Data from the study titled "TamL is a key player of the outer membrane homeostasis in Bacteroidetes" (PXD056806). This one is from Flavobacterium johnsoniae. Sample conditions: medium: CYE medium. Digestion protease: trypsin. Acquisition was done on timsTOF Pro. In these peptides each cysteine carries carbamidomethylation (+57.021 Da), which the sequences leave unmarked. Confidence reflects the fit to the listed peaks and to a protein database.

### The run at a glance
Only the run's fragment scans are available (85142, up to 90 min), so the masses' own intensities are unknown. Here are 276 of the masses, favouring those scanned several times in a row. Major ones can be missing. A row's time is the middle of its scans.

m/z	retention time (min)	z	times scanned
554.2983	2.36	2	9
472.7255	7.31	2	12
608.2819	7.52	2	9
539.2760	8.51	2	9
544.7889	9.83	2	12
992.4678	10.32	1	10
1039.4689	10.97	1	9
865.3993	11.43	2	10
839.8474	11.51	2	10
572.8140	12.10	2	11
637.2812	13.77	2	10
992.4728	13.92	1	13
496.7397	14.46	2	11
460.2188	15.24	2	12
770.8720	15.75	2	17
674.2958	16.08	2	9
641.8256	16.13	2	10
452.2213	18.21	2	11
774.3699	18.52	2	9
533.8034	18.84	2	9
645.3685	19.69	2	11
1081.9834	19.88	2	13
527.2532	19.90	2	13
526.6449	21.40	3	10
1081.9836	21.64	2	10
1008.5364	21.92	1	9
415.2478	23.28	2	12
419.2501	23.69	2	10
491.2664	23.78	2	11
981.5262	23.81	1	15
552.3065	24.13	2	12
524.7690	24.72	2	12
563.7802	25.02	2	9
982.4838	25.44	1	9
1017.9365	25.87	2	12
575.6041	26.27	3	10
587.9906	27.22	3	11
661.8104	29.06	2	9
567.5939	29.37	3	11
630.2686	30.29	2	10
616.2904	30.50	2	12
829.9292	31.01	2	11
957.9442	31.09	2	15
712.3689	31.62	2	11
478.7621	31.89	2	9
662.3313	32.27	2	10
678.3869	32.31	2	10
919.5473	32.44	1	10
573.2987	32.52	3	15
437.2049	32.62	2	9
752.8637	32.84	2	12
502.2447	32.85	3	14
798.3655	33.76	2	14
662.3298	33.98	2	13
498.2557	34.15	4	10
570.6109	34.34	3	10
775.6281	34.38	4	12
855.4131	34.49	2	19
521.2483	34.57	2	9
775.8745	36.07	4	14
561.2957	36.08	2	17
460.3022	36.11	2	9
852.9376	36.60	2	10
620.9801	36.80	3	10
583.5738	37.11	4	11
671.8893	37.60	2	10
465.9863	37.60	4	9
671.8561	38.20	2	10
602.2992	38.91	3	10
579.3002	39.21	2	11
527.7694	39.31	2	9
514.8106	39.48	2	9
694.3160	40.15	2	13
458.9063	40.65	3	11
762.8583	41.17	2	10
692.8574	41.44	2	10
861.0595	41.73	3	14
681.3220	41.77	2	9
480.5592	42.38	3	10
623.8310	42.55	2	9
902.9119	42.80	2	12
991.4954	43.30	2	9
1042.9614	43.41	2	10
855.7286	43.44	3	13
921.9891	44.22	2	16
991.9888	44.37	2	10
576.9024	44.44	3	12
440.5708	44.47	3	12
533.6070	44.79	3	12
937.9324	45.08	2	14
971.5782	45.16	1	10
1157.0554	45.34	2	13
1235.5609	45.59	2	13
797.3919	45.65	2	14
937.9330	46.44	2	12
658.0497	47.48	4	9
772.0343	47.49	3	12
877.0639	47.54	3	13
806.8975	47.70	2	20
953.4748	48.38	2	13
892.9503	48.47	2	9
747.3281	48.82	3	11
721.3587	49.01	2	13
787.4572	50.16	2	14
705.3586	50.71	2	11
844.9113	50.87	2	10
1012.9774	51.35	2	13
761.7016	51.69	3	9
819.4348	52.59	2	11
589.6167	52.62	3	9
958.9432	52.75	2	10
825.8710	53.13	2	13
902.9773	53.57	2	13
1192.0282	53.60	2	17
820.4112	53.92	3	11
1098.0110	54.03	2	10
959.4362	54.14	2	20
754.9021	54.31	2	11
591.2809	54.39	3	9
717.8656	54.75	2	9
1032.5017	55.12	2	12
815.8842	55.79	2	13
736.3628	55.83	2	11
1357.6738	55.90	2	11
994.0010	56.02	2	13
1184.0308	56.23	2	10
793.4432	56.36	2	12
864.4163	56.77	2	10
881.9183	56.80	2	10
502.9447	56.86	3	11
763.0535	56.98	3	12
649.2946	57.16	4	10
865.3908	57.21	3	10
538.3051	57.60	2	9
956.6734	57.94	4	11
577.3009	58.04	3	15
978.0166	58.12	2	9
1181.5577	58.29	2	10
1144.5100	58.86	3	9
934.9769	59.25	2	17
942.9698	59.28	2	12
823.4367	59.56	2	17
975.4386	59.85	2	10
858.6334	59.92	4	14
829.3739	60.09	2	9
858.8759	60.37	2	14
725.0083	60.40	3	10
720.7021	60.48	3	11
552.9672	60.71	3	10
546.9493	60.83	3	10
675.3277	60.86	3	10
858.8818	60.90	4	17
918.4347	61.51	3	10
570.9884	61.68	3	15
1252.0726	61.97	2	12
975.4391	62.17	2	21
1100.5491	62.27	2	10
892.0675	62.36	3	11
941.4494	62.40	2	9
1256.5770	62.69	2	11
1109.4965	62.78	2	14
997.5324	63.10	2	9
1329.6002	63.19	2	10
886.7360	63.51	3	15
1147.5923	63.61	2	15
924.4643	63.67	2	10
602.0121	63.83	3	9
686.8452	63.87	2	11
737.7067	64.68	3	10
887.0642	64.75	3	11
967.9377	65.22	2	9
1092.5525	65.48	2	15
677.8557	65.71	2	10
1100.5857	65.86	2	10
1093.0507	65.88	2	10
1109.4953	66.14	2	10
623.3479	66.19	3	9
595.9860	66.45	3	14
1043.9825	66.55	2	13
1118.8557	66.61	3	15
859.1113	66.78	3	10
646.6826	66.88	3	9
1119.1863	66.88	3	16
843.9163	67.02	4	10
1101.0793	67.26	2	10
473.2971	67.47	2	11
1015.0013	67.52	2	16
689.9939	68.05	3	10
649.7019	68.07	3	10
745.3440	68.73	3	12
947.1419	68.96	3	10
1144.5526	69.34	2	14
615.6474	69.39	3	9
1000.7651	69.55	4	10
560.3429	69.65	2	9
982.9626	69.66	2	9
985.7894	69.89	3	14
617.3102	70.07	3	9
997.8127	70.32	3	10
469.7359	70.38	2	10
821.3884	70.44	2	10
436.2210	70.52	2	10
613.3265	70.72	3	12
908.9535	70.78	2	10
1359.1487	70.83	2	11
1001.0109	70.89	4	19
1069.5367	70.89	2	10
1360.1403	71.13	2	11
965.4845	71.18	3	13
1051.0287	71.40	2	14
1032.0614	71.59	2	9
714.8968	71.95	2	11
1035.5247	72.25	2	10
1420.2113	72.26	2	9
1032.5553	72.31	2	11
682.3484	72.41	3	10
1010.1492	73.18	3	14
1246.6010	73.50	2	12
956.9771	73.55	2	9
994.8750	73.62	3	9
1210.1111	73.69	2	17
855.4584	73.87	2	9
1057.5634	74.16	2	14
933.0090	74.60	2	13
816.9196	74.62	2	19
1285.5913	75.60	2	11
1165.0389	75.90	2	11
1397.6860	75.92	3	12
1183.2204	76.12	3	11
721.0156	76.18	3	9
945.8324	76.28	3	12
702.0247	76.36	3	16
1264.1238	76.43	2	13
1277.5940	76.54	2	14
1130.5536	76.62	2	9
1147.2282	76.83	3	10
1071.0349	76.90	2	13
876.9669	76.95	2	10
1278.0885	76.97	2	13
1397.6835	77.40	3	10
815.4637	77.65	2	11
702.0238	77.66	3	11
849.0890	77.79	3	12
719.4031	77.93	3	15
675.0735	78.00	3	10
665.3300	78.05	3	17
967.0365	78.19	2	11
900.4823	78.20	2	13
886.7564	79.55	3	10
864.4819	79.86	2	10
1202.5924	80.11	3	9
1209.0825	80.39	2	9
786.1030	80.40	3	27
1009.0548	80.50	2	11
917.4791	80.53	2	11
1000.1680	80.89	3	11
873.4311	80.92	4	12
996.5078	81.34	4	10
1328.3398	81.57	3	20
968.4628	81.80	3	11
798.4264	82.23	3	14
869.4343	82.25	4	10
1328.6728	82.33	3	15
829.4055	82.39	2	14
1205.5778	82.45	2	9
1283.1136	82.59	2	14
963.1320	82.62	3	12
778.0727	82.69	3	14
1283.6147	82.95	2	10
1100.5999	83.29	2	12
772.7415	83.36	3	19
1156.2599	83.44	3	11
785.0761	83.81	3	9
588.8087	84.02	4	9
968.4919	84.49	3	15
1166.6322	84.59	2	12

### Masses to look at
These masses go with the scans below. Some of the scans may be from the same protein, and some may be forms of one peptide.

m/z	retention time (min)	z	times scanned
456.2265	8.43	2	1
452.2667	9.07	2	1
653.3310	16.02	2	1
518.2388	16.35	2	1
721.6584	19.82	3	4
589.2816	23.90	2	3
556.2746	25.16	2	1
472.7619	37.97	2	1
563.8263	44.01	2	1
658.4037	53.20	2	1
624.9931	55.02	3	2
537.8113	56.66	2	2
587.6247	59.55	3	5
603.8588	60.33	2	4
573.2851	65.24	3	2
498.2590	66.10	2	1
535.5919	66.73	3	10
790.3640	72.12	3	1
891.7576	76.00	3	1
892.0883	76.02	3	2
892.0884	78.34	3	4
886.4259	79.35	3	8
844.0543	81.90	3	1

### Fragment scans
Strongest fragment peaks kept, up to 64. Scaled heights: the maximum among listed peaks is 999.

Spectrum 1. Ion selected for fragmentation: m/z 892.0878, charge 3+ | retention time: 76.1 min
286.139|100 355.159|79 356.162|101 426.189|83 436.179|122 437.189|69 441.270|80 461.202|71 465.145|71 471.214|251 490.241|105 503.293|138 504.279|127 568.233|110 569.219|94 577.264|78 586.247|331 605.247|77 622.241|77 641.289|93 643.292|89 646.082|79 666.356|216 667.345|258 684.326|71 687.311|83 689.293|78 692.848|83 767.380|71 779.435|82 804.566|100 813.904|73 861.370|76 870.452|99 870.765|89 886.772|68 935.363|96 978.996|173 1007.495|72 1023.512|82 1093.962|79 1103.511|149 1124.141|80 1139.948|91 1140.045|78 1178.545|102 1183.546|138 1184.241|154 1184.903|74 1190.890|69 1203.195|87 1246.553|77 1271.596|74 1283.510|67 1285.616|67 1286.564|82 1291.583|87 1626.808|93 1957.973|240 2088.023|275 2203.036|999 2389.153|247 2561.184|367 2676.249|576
Marked peaks: y23+ 2561.184, b6+ 586.247, b5+ 471.214, y17+ 1957.973, y6+ 666.356, y5+ 503.293, b6-H2O+ 568.233, b3+ 286.139, y15++ 870.452, b9+ 935.363, b6-NH3+ 569.219, y14+ 1626.808, y12++ 692.848, y7+ 779.435, y9+ 1023.512, y14++ 813.904, internal DMAM[+15.9949] 465.145, y12-NH3++ 684.326, y11+ 1285.616
Possible identities: {"LGDNADMAM[+15.9949]IELVDFN[+0.9840]ELYNGGKK": 0.60, "LGDNADMAM[+15.9949]IELVDFNELYN[+0.9840]GGKK": 0.25, "LGDNADM[+15.9949]AMIELVDFN[+0.9840]ELYNGGKK": 0.10}
These differ only in where the modification sits.

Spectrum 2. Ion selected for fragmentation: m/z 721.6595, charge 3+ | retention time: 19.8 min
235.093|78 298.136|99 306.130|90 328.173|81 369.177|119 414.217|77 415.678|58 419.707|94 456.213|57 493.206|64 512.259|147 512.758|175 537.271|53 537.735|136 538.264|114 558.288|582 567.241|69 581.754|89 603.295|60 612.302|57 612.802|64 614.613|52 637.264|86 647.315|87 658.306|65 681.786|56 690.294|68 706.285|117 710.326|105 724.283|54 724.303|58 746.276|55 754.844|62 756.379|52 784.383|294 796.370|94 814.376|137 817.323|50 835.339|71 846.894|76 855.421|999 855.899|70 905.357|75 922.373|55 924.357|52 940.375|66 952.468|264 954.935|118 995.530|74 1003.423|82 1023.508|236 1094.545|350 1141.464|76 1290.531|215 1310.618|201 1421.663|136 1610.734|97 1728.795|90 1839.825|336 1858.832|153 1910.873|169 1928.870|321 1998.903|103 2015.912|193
Marked peaks: b9+ 855.421, b6+ 558.288, b12+ 1094.545, b19-H2O+ 1839.825, b20+ 1928.870, b8+ 784.383, b10+ 952.468, b11+ 1023.508, y13-H2O+ 1290.531, b14+ 1310.618, b21+ 2015.912, b11++ isotope 512.758, b20-H2O+ 1910.873, b11++ 512.259, b17++ 814.376, b15-H2O+ 1421.663, b4-NH3+ 369.177, y7-H2O+ 706.285, b21-NH3+ 1998.903, b17-NH3+ 1610.734, b9-NH3++ 419.707, y3+ 306.130, b18+ 1728.795, y6+ 637.264, b7++ 328.173, y2+ 235.093, y8-H2O+ 835.339, b18-H2O++ 855.899, y9+ 940.375, b13++ isotope 612.802, b16-H2O++ 754.844, b13-H2O++ 603.295, y7+ 724.303, b13++ 612.302, y9-H2O+ 922.373
Possible identities: {"KAEGTAPEAPAAESESTTEASE": 0.99}

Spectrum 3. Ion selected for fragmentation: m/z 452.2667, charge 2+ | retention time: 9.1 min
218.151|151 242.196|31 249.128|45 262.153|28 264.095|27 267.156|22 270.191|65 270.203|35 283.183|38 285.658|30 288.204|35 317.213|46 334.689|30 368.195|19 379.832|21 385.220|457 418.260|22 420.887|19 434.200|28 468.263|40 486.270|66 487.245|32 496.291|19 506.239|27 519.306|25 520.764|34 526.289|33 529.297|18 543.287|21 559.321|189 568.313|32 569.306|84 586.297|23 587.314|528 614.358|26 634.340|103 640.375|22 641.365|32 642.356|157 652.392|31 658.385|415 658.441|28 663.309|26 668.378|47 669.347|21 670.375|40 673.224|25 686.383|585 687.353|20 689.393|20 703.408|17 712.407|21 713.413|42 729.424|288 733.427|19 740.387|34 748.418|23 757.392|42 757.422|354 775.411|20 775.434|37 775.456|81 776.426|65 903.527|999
Marked peaks: parent+ 903.527, b6+ 686.383, b5+ 587.314, b3+ 385.220, a6+ 658.385, b7+ 757.422, y7-H2O+ 729.424, a5+ 559.321, y2+ 218.151, y6+ 634.340, b5-H2O+ 569.306, b4+ 486.270, b2+ 270.191, b6-H2O+ 668.378, y3+ 317.213, b4-H2O+ 468.263, b7-NH3+ 740.387, a2+ 242.196, b6-H2O++ 334.689, y5+ 519.306, y4+ 418.260, b6-NH3+ 669.347, b3-NH3+ 368.195
Possible identities: {"RIN[+0.9840]TTVAK": 0.99}

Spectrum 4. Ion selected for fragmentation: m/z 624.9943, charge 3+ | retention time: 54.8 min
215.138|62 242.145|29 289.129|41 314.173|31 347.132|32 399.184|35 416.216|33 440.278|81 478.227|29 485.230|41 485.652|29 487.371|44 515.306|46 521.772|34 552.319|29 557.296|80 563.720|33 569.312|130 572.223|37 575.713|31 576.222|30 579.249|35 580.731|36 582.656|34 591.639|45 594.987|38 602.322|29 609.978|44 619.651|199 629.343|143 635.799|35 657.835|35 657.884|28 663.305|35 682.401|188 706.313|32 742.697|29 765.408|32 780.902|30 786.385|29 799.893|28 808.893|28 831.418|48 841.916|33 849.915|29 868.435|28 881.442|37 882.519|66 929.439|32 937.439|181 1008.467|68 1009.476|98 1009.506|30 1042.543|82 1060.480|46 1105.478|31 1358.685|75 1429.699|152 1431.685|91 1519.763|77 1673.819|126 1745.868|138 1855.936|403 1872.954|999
Marked peaks: parent+ 1872.954, y5+ 682.401, y12+ 1429.699, b6+ 629.343, y4+ 569.312, y14+ 1673.819, y8+ 1042.543, y3+ 440.278, y9++ 557.296, y11+ 1358.685, y7+ 882.519, b8+ 831.418, b10-H2O+ 1060.480, b5+ 515.306, y8++ 521.772, b8++ 416.216, b15++ 849.915
Possible identities: {"KAMLANMACSLIEHKR": 0.99}

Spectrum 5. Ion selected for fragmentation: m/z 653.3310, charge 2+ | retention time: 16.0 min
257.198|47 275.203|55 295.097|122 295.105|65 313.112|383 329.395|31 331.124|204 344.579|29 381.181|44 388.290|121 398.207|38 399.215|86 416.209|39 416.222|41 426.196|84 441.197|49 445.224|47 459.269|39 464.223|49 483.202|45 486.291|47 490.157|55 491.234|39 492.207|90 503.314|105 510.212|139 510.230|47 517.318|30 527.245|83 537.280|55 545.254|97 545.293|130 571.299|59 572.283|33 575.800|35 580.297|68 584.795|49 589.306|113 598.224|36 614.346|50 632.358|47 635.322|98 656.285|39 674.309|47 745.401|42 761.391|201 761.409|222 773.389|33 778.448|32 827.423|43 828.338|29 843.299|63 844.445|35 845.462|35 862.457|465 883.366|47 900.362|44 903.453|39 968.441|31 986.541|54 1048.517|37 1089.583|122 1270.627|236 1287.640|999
Marked peaks: y7+ 862.457, b3-H2O+ 313.112, y6+ 761.409, b3+ 331.124, y9++ 545.293, y9+ 1089.583, y3+ 388.290, y4+ 503.314, b5+ 545.254, b4-H2O+ 426.196, b5-H2O+ 527.245, y10-NH3++ 580.297, y2+ 275.203, y5-H2O+ 614.346, y2-H2O+ 257.198, b6+ 674.309, y4-NH3+ 486.291, y5+ 632.358, b8-H2O+ 900.362, b6-H2O+ 656.285, y7-H2O+ 844.445
Possible identities: {"ESNLTEEDLKK": 0.99}

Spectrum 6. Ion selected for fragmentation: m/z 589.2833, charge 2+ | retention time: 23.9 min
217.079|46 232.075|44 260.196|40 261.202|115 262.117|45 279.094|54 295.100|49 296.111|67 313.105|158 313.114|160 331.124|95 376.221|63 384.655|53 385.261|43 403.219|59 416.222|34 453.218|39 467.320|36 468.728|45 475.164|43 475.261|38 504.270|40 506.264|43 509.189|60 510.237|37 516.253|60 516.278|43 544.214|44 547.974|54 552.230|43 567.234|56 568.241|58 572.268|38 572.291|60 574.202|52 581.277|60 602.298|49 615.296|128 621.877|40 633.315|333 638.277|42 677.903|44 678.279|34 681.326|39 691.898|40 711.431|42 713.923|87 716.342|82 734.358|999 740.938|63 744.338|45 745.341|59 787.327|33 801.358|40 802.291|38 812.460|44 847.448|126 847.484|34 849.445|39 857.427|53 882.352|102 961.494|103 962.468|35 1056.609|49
Against scan 5, this peptide measures about 128.10 Da lighter. The peaks in common include scan 5's b3+. Moved by the same mass: scan 5's y3+ to 260.196 (y2+ here), y5+ to 504.270 (y4+ here), y6+ to 633.315 (y5+ here), y7+ to 734.358 (y6+ here), y9+ to 961.494 (y8+ here).
Marked peaks: y6+ 734.358, y5+ 633.315, b3-H2O+ 313.114, y5-H2O+ 615.296, y7+ 847.448, y8+ 961.494, b3+ 331.124, y6-H2O+ 716.342, y9-NH3++ 516.253, b2+ 217.079, y2+ 260.196, y4+ 504.270
Possible identities: {"ESNLTEEDLK": 0.99}

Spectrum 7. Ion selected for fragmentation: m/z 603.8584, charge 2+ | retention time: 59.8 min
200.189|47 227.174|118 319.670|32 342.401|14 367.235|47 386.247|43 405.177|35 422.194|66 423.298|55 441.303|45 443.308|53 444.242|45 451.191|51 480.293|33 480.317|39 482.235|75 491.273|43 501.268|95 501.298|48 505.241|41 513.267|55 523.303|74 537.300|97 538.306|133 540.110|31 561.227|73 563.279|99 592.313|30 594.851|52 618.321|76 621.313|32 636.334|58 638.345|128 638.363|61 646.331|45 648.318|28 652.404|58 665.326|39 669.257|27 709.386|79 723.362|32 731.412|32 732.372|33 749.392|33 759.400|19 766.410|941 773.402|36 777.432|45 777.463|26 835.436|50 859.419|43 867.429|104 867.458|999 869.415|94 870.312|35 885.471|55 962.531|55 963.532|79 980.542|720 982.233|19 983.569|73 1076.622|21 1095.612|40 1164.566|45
Marked peaks: y9+ 867.458, y8+ 766.410, y10+ 980.542, y11-H2O++ 538.306, y6+ 638.345, b2+ 227.174, y5+ 537.300, y7+ 709.386, y10-NH3+ 963.532, b7-H2O+ 652.404, b4-H2O+ 423.298, y10-H2O+ 962.531, parent-H2O++ 594.851, b4+ 441.303, b5-H2O+ 480.317, y8-NH3+ 749.392, y6-NH3+ 621.313
Possible identities: {"ILLTGATGYIGK": 0.99}

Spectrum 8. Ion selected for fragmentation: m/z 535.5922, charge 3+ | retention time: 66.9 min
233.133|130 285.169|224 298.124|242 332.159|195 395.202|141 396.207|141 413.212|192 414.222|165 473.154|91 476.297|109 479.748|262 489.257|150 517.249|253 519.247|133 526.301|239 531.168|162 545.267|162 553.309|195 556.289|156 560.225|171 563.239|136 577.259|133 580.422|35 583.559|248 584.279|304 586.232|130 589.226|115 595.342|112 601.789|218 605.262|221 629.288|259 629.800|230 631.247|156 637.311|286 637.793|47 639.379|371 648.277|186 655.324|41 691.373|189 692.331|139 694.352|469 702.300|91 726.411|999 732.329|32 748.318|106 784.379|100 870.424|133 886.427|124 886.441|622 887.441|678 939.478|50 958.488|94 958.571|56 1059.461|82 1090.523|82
Marked peaks: y6+ 726.411, y7+ isotope 887.441, y7+ 886.441, y5+ 639.379, b6-CH4SO+ 584.279, y11++ 637.311, b5+ 517.249, y4+ 526.301, y10++ 601.789, b3+ 332.159, y3+ 413.212, b6+ 648.277, b6-NH3+ 631.247, y3-H2O+ 395.202, b7-NH3+ 702.300, y8-H2O+ 939.478, b7-CH4SO+ 655.324
Possible identities: {"AM[+15.9949]LANMACSLIEHK": 0.98}

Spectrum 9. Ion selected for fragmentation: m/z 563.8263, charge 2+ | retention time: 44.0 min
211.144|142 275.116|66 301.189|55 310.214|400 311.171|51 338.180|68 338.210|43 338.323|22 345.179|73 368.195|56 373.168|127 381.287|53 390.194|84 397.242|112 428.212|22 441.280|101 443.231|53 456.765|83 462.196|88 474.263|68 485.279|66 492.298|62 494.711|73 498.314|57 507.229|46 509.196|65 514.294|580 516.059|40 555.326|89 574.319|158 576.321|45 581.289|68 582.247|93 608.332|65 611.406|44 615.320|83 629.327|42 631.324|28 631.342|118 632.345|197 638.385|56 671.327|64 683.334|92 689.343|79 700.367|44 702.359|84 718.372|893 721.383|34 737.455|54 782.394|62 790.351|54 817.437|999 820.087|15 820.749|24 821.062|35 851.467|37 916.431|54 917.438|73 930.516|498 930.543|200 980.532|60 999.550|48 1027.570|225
Marked peaks: y8+ 817.437, y7+ 718.372, y10++ 514.294, y9+ 930.516, b3+ 310.214, y10+ 1027.570, y5+ 574.319, internal PL 211.144, y3-NH3+ 373.168, y6+ 631.342, internal PLVS 397.242, y3+ 390.194, y9-H2O++ 456.765, y4-H2O+ 485.279, b10+ 980.532, b8+ 737.455, y7-H2O+ 700.367, internal AINE 428.212
Possible identities: {"VPLVSGAINEK": 0.99}

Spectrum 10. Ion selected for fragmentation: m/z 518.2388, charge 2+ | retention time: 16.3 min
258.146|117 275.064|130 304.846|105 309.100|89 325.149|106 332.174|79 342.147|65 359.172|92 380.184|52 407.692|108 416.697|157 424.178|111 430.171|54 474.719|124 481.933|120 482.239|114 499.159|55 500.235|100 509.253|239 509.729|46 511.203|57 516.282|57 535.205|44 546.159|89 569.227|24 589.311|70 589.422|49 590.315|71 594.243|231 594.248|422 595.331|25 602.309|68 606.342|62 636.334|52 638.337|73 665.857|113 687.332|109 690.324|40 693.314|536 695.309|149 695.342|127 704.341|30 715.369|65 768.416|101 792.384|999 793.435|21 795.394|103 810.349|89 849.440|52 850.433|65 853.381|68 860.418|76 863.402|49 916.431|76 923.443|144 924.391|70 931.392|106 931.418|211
Marked peaks: y6+ 792.384, y5+ 693.314, y4+ 594.248, b3-H2O+ 325.149, internal VVC 359.172, parent-NH3++ 509.729
Possible identities: {"NEVVCCVR": 0.90}

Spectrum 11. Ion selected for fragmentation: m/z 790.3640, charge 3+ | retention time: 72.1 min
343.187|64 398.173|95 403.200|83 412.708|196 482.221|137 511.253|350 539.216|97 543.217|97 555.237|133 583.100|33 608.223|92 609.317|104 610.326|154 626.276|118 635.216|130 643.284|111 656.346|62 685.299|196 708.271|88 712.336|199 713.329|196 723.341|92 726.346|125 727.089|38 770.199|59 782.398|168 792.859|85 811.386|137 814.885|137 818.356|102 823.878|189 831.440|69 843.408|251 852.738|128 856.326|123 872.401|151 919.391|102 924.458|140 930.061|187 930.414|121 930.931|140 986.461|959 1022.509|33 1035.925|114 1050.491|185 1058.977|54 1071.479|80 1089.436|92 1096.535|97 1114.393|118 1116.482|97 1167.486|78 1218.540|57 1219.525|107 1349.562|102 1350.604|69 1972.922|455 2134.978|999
Marked peaks: y18+ 2134.978, y17++ 986.461, b4+ 511.253, b14++ 823.878, y15++ 872.401, y13++ 726.346, b5+ 626.276, b11+ 1349.562, b3+ 398.173, y6+ 723.341, b10+ 1218.540, y18-H2O++ 1058.977
Possible identities: {"SFYIDYEGDKMPLSDNFTAR": 0.90}

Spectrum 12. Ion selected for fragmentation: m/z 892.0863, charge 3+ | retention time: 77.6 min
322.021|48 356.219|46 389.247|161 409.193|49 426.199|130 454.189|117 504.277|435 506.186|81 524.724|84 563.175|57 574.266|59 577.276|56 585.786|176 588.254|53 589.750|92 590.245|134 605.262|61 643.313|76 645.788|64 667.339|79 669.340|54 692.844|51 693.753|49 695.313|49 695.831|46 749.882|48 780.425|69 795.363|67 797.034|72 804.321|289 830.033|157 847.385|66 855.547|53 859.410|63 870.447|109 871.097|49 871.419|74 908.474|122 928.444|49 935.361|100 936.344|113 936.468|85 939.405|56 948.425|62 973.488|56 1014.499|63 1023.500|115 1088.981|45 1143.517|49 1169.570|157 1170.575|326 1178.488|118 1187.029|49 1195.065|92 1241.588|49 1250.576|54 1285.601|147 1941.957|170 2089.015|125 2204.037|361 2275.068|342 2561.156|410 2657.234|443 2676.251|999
Marked peaks: y5+ 504.277, y23+ 2561.156, y19+ 2204.037, y20+ 2275.068, y10+ 1170.575, b8+ 804.321, y10++ 585.786, y17+ 1941.957, y4+ 389.247, y11+ 1285.601, y18+ 2089.015, b5-NH3+ 454.189, y9+ 1023.500, y15++ 870.447, b9+ 935.361, y21++ 1195.065, internal DFNE 506.186, y6+ 667.339, y11++ 643.313, y7+ 780.425, y10-NH3++ 577.276, y12++ 692.844, internal IEL 356.219
Possible identities: {"LGDNADM[+15.9949]AMIELVDFNELYN[+0.9840]GGKK": 0.98}

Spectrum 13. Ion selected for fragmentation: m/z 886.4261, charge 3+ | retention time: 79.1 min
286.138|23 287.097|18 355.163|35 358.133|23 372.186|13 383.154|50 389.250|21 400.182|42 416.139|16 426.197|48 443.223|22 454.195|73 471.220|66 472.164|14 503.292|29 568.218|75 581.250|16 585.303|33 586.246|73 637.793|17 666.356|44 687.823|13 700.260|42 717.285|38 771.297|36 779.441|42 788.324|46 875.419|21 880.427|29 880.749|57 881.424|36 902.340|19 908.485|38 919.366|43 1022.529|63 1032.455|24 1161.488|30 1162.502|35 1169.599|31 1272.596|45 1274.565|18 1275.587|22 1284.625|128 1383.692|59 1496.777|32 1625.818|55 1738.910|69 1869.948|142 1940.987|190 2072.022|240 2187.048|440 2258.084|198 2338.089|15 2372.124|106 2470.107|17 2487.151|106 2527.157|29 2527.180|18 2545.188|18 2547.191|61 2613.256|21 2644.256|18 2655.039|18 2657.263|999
Relative to scan 12, this peptide measures about 16.98 Da lighter. The peaks in common include scan 12's y4+. Moved by the same mass: that scan's y18+ to 2072.022, y19+ to 2187.048, y20+ to 2258.084.
Marked peaks: parent+ 2657.263, y19+ 2187.048, y18+ 2072.022, y20+ 2258.084, y17+ 1940.987, y16+ 1869.948, y11+ 1284.625, y21+ 2372.124, y22+ 2487.151, b5-NH3+ 454.195, b6+ 586.246, y15+ 1738.910, b5+ 471.220, y9+ 1022.529, y12+ 1383.692, parent-NH3+++ 880.749, y14+ 1625.818, b4-NH3+ 383.154, b8+ 788.324, y23++ 1272.596, y6+ 666.356, b9+ 919.366, y7+ 779.441, b4+ 400.182, b7-NH3+ 700.260, b7+ 717.285, y8+ 908.485, b8-NH3+ 771.297, b11+ isotope 1162.502, y10++ 585.303, y13+ 1496.777, y10+ 1169.599, b11+ 1161.488, y23-NH3+ 2527.157, parent-H2O+++ 880.427, y5+ 503.292, b10+ 1032.455, b3+ 286.138, internal GDNA 358.133, a5+ 443.223, y4+ 389.250, b9-NH3+ 902.340, b12+ 1274.565, internal GDN 287.097, y22-NH3+ 2470.107, internal DNAD 416.139, a4+ 372.186
Possible identities: {"LGDNADMAMIELVDFNELYNGGKK": 0.99}

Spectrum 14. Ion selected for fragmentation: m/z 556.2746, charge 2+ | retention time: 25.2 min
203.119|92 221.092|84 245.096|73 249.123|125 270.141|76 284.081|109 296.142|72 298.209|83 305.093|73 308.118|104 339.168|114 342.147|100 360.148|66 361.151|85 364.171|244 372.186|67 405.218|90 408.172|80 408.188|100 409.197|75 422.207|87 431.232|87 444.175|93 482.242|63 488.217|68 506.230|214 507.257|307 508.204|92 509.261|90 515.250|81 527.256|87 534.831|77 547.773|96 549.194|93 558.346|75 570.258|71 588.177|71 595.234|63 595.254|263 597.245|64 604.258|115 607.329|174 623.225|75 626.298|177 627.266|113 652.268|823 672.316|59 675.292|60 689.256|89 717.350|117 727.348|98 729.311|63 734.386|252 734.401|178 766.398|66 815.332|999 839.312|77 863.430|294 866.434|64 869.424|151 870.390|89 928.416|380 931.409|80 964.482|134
Marked peaks: y4+ 507.257, y7+ 863.430, y6+ 734.386, b4+ 506.230, y8+ 964.482, b2+ 249.123, y6-NH3+ 717.350, y3+ 408.188, parent-NH3++ 547.773, b4-H2O+ 488.217
Possible identities: {"FTEQVVCTK": 0.99}

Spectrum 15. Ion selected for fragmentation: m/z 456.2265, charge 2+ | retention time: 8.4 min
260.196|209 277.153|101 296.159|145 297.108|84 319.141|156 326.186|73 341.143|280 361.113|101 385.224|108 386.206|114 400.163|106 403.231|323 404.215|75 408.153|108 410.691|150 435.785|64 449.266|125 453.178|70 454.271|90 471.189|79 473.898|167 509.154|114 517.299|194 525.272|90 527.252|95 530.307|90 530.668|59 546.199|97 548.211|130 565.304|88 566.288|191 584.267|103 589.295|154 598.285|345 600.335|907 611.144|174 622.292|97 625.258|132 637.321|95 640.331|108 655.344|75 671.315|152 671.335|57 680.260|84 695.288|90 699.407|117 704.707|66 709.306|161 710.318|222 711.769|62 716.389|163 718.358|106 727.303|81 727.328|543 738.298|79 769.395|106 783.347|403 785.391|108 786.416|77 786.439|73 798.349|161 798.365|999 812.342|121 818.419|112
Marked peaks: y6+ 783.347, y3+ 403.231, y4+ 566.288, y5-NH3+ 709.306, y3-NH3+ 386.206, y3-H2O+ 385.224, b5+ 622.292
Possible identities: {"KGCYIDR": 0.60}

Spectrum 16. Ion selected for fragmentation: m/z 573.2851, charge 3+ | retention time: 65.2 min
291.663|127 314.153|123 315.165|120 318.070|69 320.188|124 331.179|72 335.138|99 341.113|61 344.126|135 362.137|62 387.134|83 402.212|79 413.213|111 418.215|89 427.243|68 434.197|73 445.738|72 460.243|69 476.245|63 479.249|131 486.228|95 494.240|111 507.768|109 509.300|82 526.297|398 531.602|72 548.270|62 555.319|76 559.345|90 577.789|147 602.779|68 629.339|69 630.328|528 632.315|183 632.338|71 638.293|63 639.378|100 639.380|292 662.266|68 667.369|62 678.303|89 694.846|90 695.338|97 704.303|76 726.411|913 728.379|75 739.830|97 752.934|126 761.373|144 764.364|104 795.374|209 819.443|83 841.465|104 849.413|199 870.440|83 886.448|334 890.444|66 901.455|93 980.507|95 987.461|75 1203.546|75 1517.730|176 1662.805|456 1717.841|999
Relative to scan 8, this peptide measures about 113.08 Da heavier. Shared peaks include that scan's y3+, y4+, y5+, y6+ and y7+. Moved by the same mass: scan 8's b5+ to 630.328 (b6+ here), b6+ to 761.373 (b7+ here).
Marked peaks: parent+ 1717.841, y6+ 726.411, b6+ 630.328, y4+ 526.297, y7+ 886.448, y5+ 639.380, y14++ 795.374, b7+ 761.373, y8++ 479.249, b3-NH3+ 314.153, y3+ 413.213, y10+ 1203.546, b3+ 331.179
Possible identities: {"KAMLAN[+0.9840]MACSLIEHK": 0.99}

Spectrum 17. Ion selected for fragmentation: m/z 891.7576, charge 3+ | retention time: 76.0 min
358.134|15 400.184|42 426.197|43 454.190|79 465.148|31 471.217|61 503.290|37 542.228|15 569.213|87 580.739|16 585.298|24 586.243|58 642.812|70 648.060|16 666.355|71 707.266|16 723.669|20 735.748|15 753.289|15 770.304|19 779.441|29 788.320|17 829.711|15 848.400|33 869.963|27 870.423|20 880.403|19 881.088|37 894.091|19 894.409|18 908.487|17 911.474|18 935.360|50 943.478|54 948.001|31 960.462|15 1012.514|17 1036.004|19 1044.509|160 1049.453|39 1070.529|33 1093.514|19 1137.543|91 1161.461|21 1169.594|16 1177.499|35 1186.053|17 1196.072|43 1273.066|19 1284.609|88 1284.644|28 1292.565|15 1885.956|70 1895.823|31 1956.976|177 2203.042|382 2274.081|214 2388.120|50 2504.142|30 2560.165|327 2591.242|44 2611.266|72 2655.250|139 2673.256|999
Against scan 12, this peptide measures about 0.99 Da lighter. Shared peaks include scan 12's b9+. Shifted by that mass, divided by the ion's charge: that scan's y5+ to 503.290, y6+ to 666.355, y7+ to 779.441, y10+ to 1169.594, y10++ to 585.298.
Marked peaks: parent+ 2673.256, y19+ 2203.042, y23+ 2560.165, y20+ 2274.081, y17+ 1956.976, y18++ 1044.509, y20++ 1137.543, y11+ 1284.609, b6-NH3+ 569.213, b5-NH3+ 454.190, y6+ 666.355, y16+ 1885.956, y11++ 642.812, b5+ 471.217, b6+ 586.243, y16++ 943.478, y21+ 2388.120, b9+ 935.360, b4+ 400.184, y5+ 503.290, b11+ 1177.499, internal DMAM[+15.9949] 465.148, y7+ 779.441, y15++ 869.963, y10++ 585.298, parent-CH4SO+++ 870.423, b8-H2O+ 770.304, y19-NH3++ 1093.514, y18-NH3++ 1036.004, y16-CH4SO++ 911.474, y18-CH4SO++ 1012.514, b8+ 788.320, y21-NH3++ 1186.053, y8+ 908.487, y10+ 1169.594, internal GDNA 358.134
Possible identities: {"LGDNADMAM[+15.9949]IELVDFNELYNGGKK": 0.99}

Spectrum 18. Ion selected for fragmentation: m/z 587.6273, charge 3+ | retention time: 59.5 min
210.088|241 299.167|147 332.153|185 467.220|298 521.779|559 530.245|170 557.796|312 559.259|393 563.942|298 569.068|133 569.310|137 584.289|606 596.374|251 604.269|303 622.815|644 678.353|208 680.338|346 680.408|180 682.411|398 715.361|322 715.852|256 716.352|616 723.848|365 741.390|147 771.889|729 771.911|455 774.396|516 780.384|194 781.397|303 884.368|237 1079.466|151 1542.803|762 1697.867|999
Relative to scan 8, the neutral mass is about 156.11 Da heavier. Moved by the same mass, divided by the ion's charge: scan 8's y3+ to 569.310 (y4+ here), y4+ to 682.411 (y5+ here), y11++ to 715.361 (y12++ here).
Marked peaks: y13+ 1542.803, y13++ 771.889, y10++ 622.815, b6-CH4SO+ 584.289, y8++ 521.779, y5+ 682.411, y12++ 715.361, b10+ 1079.466, y4+ 569.310
Possible identities: {"AM[+15.9949]LANMACSLIEHKR": 0.90}

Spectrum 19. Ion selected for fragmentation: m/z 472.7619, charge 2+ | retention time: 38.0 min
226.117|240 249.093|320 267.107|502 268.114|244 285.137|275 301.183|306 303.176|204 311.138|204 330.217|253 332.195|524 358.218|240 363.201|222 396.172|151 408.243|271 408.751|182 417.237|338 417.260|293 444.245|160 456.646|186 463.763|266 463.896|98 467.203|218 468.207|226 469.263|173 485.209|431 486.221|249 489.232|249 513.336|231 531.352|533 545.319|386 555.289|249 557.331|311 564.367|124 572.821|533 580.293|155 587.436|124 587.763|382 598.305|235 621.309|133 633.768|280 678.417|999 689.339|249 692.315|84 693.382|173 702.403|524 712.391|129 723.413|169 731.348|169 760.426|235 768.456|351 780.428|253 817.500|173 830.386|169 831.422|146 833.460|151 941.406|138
Marked peaks: y6+ 678.417, y5+ 531.352, internal FAL 332.195, b2+ 267.107, b4+ 485.209, y7++ 408.243, parent-H2O++ 463.763, b5+ 598.305, y5-H2O+ 513.336, b4-H2O+ 467.203, b6-H2O+ 693.382, b5-H2O+ 580.293, b3-H2O+ 396.172
Possible identities: {"EHFALLSK": 0.99}

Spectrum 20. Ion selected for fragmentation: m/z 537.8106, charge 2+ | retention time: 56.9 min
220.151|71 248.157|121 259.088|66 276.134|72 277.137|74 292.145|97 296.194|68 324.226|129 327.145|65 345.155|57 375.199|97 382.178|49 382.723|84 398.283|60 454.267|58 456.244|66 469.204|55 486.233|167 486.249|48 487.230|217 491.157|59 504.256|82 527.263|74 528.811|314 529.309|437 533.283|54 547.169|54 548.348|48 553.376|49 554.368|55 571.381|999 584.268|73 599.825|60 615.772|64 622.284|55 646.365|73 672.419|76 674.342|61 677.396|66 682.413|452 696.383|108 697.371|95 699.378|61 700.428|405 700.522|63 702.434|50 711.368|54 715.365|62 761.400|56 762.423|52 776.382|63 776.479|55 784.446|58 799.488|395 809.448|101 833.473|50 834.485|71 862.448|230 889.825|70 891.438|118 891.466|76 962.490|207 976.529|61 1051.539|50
Marked peaks: y5+ 571.381, y6-H2O+ 682.413, parent-NH3++ 529.309, y6+ 700.428, y7+ 799.488, parent-H2O++ 528.811, b4-H2O+ 486.233, internal PLI 324.226, y2+ 248.157, b6-H2O+ 696.383, b7-H2O+ 809.448, b3+ 375.199, b5-NH3+ 584.268, b2+ 276.134, y5-H2O+ 553.376
Possible identities: {"QFVEPLITK": 0.95}

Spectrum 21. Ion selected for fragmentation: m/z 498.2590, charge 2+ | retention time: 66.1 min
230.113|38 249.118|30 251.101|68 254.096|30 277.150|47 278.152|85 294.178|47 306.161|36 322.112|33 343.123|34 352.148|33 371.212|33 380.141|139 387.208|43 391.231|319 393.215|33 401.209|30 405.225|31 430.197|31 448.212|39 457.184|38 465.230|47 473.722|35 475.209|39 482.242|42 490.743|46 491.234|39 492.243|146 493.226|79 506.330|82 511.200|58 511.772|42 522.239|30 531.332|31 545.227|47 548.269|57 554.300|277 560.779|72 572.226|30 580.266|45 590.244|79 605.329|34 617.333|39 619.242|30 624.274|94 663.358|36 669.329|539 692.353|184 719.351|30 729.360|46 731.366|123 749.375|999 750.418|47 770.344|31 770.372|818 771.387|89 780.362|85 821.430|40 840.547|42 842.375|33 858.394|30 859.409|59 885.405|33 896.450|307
Marked peaks: y6+ 749.375, y7+ 896.450, y5+ 692.353, y3+ 492.243, y6-H2O+ 731.366, internal SIW 387.208, y3-NH3+ 475.209, y2+ 306.161, y4+ 605.329
Possible identities: {"VFGSIWMR": 0.99}

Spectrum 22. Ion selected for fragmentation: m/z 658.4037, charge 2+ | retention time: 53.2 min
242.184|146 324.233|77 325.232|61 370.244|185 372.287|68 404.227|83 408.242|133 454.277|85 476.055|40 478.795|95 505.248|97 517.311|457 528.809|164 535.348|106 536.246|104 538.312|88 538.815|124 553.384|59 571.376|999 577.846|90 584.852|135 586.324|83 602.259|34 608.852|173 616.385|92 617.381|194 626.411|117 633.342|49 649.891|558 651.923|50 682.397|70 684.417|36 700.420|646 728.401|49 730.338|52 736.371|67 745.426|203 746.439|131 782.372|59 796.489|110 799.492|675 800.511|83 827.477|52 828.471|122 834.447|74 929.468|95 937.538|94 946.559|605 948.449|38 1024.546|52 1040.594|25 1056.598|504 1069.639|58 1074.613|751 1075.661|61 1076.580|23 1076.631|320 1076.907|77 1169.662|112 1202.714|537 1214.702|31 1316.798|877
Relative to scan 20, the neutral mass is about 241.19 Da heavier. The peaks in common include that scan's y5+, y6+ and y7+. Shifted by that mass: that scan's b2+ to 517.311 (b4+ here), b3+ to 616.385 (b5+ here).
Marked peaks: y5+ 571.376, y9+ 1074.613, y7+ 799.492, y6+ 700.420, y8+ 946.559, parent-NH3++ 649.891, y10+ 1202.714, y9-H2O+ 1056.598, b4+ 517.311, b6+ 745.426, b3+ 370.244, y9-H2O++ 528.809, b2+ 242.184, b8-H2O+ 937.538, b5+ 616.385, internal KQF 404.227, b6-NH3+ 728.401
Possible identities: {"LKQFVEPLITK": 0.98}

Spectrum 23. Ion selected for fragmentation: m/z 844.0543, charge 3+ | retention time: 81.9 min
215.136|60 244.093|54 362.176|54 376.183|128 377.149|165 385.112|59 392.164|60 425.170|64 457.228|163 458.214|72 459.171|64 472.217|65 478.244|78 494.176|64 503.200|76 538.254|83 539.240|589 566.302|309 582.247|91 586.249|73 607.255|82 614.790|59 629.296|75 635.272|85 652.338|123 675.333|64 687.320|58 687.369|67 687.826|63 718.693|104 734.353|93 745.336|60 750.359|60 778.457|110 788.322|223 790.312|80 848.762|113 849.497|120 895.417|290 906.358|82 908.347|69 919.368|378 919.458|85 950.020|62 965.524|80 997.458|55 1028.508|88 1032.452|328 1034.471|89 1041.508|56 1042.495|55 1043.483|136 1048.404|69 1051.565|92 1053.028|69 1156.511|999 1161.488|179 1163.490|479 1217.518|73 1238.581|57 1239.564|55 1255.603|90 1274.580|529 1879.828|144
Marked peaks: y5+ 539.240, b12+ 1274.580, b9+ 919.368, b10+ 1032.452, y8+ 895.417, b8+ 788.322, b11+ 1161.488, internal DFN 377.149, internal ELVD 457.228, y4+ 376.183, y6+ 652.338, b6+ 586.249, y11-H2O+ 1238.581, y9+ 1042.495, y11-NH3+ 1239.564
Possible identities: {"LGDNADMAMIELVDFNELYN[+0.9840]GGK": 0.35}

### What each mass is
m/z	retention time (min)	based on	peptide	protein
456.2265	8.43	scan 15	KGCYIDR (uncertain)	a variant or close relative of Epimerase (A0A1J7BPB0), if the peptide is right
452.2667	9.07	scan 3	RIN[+0.9840]TTVAK	rplQ
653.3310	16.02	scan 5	ESNLTEEDLKK	DUF1761 domain-containing protein (A0A1M5FNX7)
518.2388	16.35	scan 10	NEVVCCVR	Epimerase (A0A1J7BPB0)
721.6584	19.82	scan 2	KAEGTAPEAPAAESESTTEASE	rplQ
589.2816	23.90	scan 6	ESNLTEEDLK	DUF1761 domain-containing protein (A0A1M5FNX7)
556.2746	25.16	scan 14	FTEQVVCTK	Cell division protein FtsQ (A5FIW9)
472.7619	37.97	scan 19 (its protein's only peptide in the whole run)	EHFALLSK	DUF3347 domain-containing protein (A5FFC9) (rests on one peptide)
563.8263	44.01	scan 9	VPLVSGAINEK	Cell division protein FtsQ (A5FIW9)
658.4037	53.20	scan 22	LKQFVEPLITK	rplQ
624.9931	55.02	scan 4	KAMLANMACSLIEHKR	rplQ
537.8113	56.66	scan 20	QFVEPLITK	rplQ
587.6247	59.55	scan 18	AM[+15.9949]LANMACSLIEHKR	rplQ
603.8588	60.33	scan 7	ILLTGATGYIGK	Epimerase (A0A1J7BPB0)
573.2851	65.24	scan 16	KAMLAN[+0.9840]MACSLIEHK	rplQ
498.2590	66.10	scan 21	VFGSIWMR	DUF1761 domain-containing protein (A0A1M5FNX7)
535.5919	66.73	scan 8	AM[+15.9949]LANMACSLIEHK	rplQ
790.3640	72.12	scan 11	SFYIDYEGDKMPLSDNFTAR	Cell division protein FtsQ (A5FIW9)
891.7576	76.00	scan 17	LGDNADMAM[+15.9949]IELVDFNELYNGGKK	rplQ
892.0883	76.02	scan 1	LGDNADMAM[+15.9949]IELVDFN[+0.9840]ELYNGGKK (site uncertain)	rplQ
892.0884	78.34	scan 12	LGDNADM[+15.9949]AMIELVDFNELYN[+0.9840]GGKK	rplQ
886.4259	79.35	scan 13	LGDNADMAMIELVDFNELYNGGKK	rplQ
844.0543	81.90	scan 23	LGDNADMAMIELVDFNELYN[+0.9840]GGK (only a guess)	rplQ, if the peptide is right

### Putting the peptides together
- Scans 1, 2, 3, 4, 8, 12, 13, 16, 17, 18, 20 and 22: 9 peptides of Large ribosomal subunit protein bL17 (rplQ, A5FN14). These scans cover residues 18-40, 44-54, 104-127 and 142-163 of its 163 residues. Scan 23 may belong here too.
- Scans 5, 6 and 21: 3 peptides of DUF1761 domain-containing protein (SAMN05444388_10132, A0A1M5FNX7). These scans cover residues 27-45 of its 162 residues.
- Scans 7 and 10: 2 peptides of Epimerase (BKM63_16825, A0A1J7BPB0). These scans cover residues 3-14 and 25-32 of its 470 residues. Scan 15 may belong here too.
- Scans 9, 11 and 14: 3 peptides of Cell division protein FtsQ (Fjoh_1812, A5FIW9). These scans cover residues 120-150 and 232-240 of its 240 residues.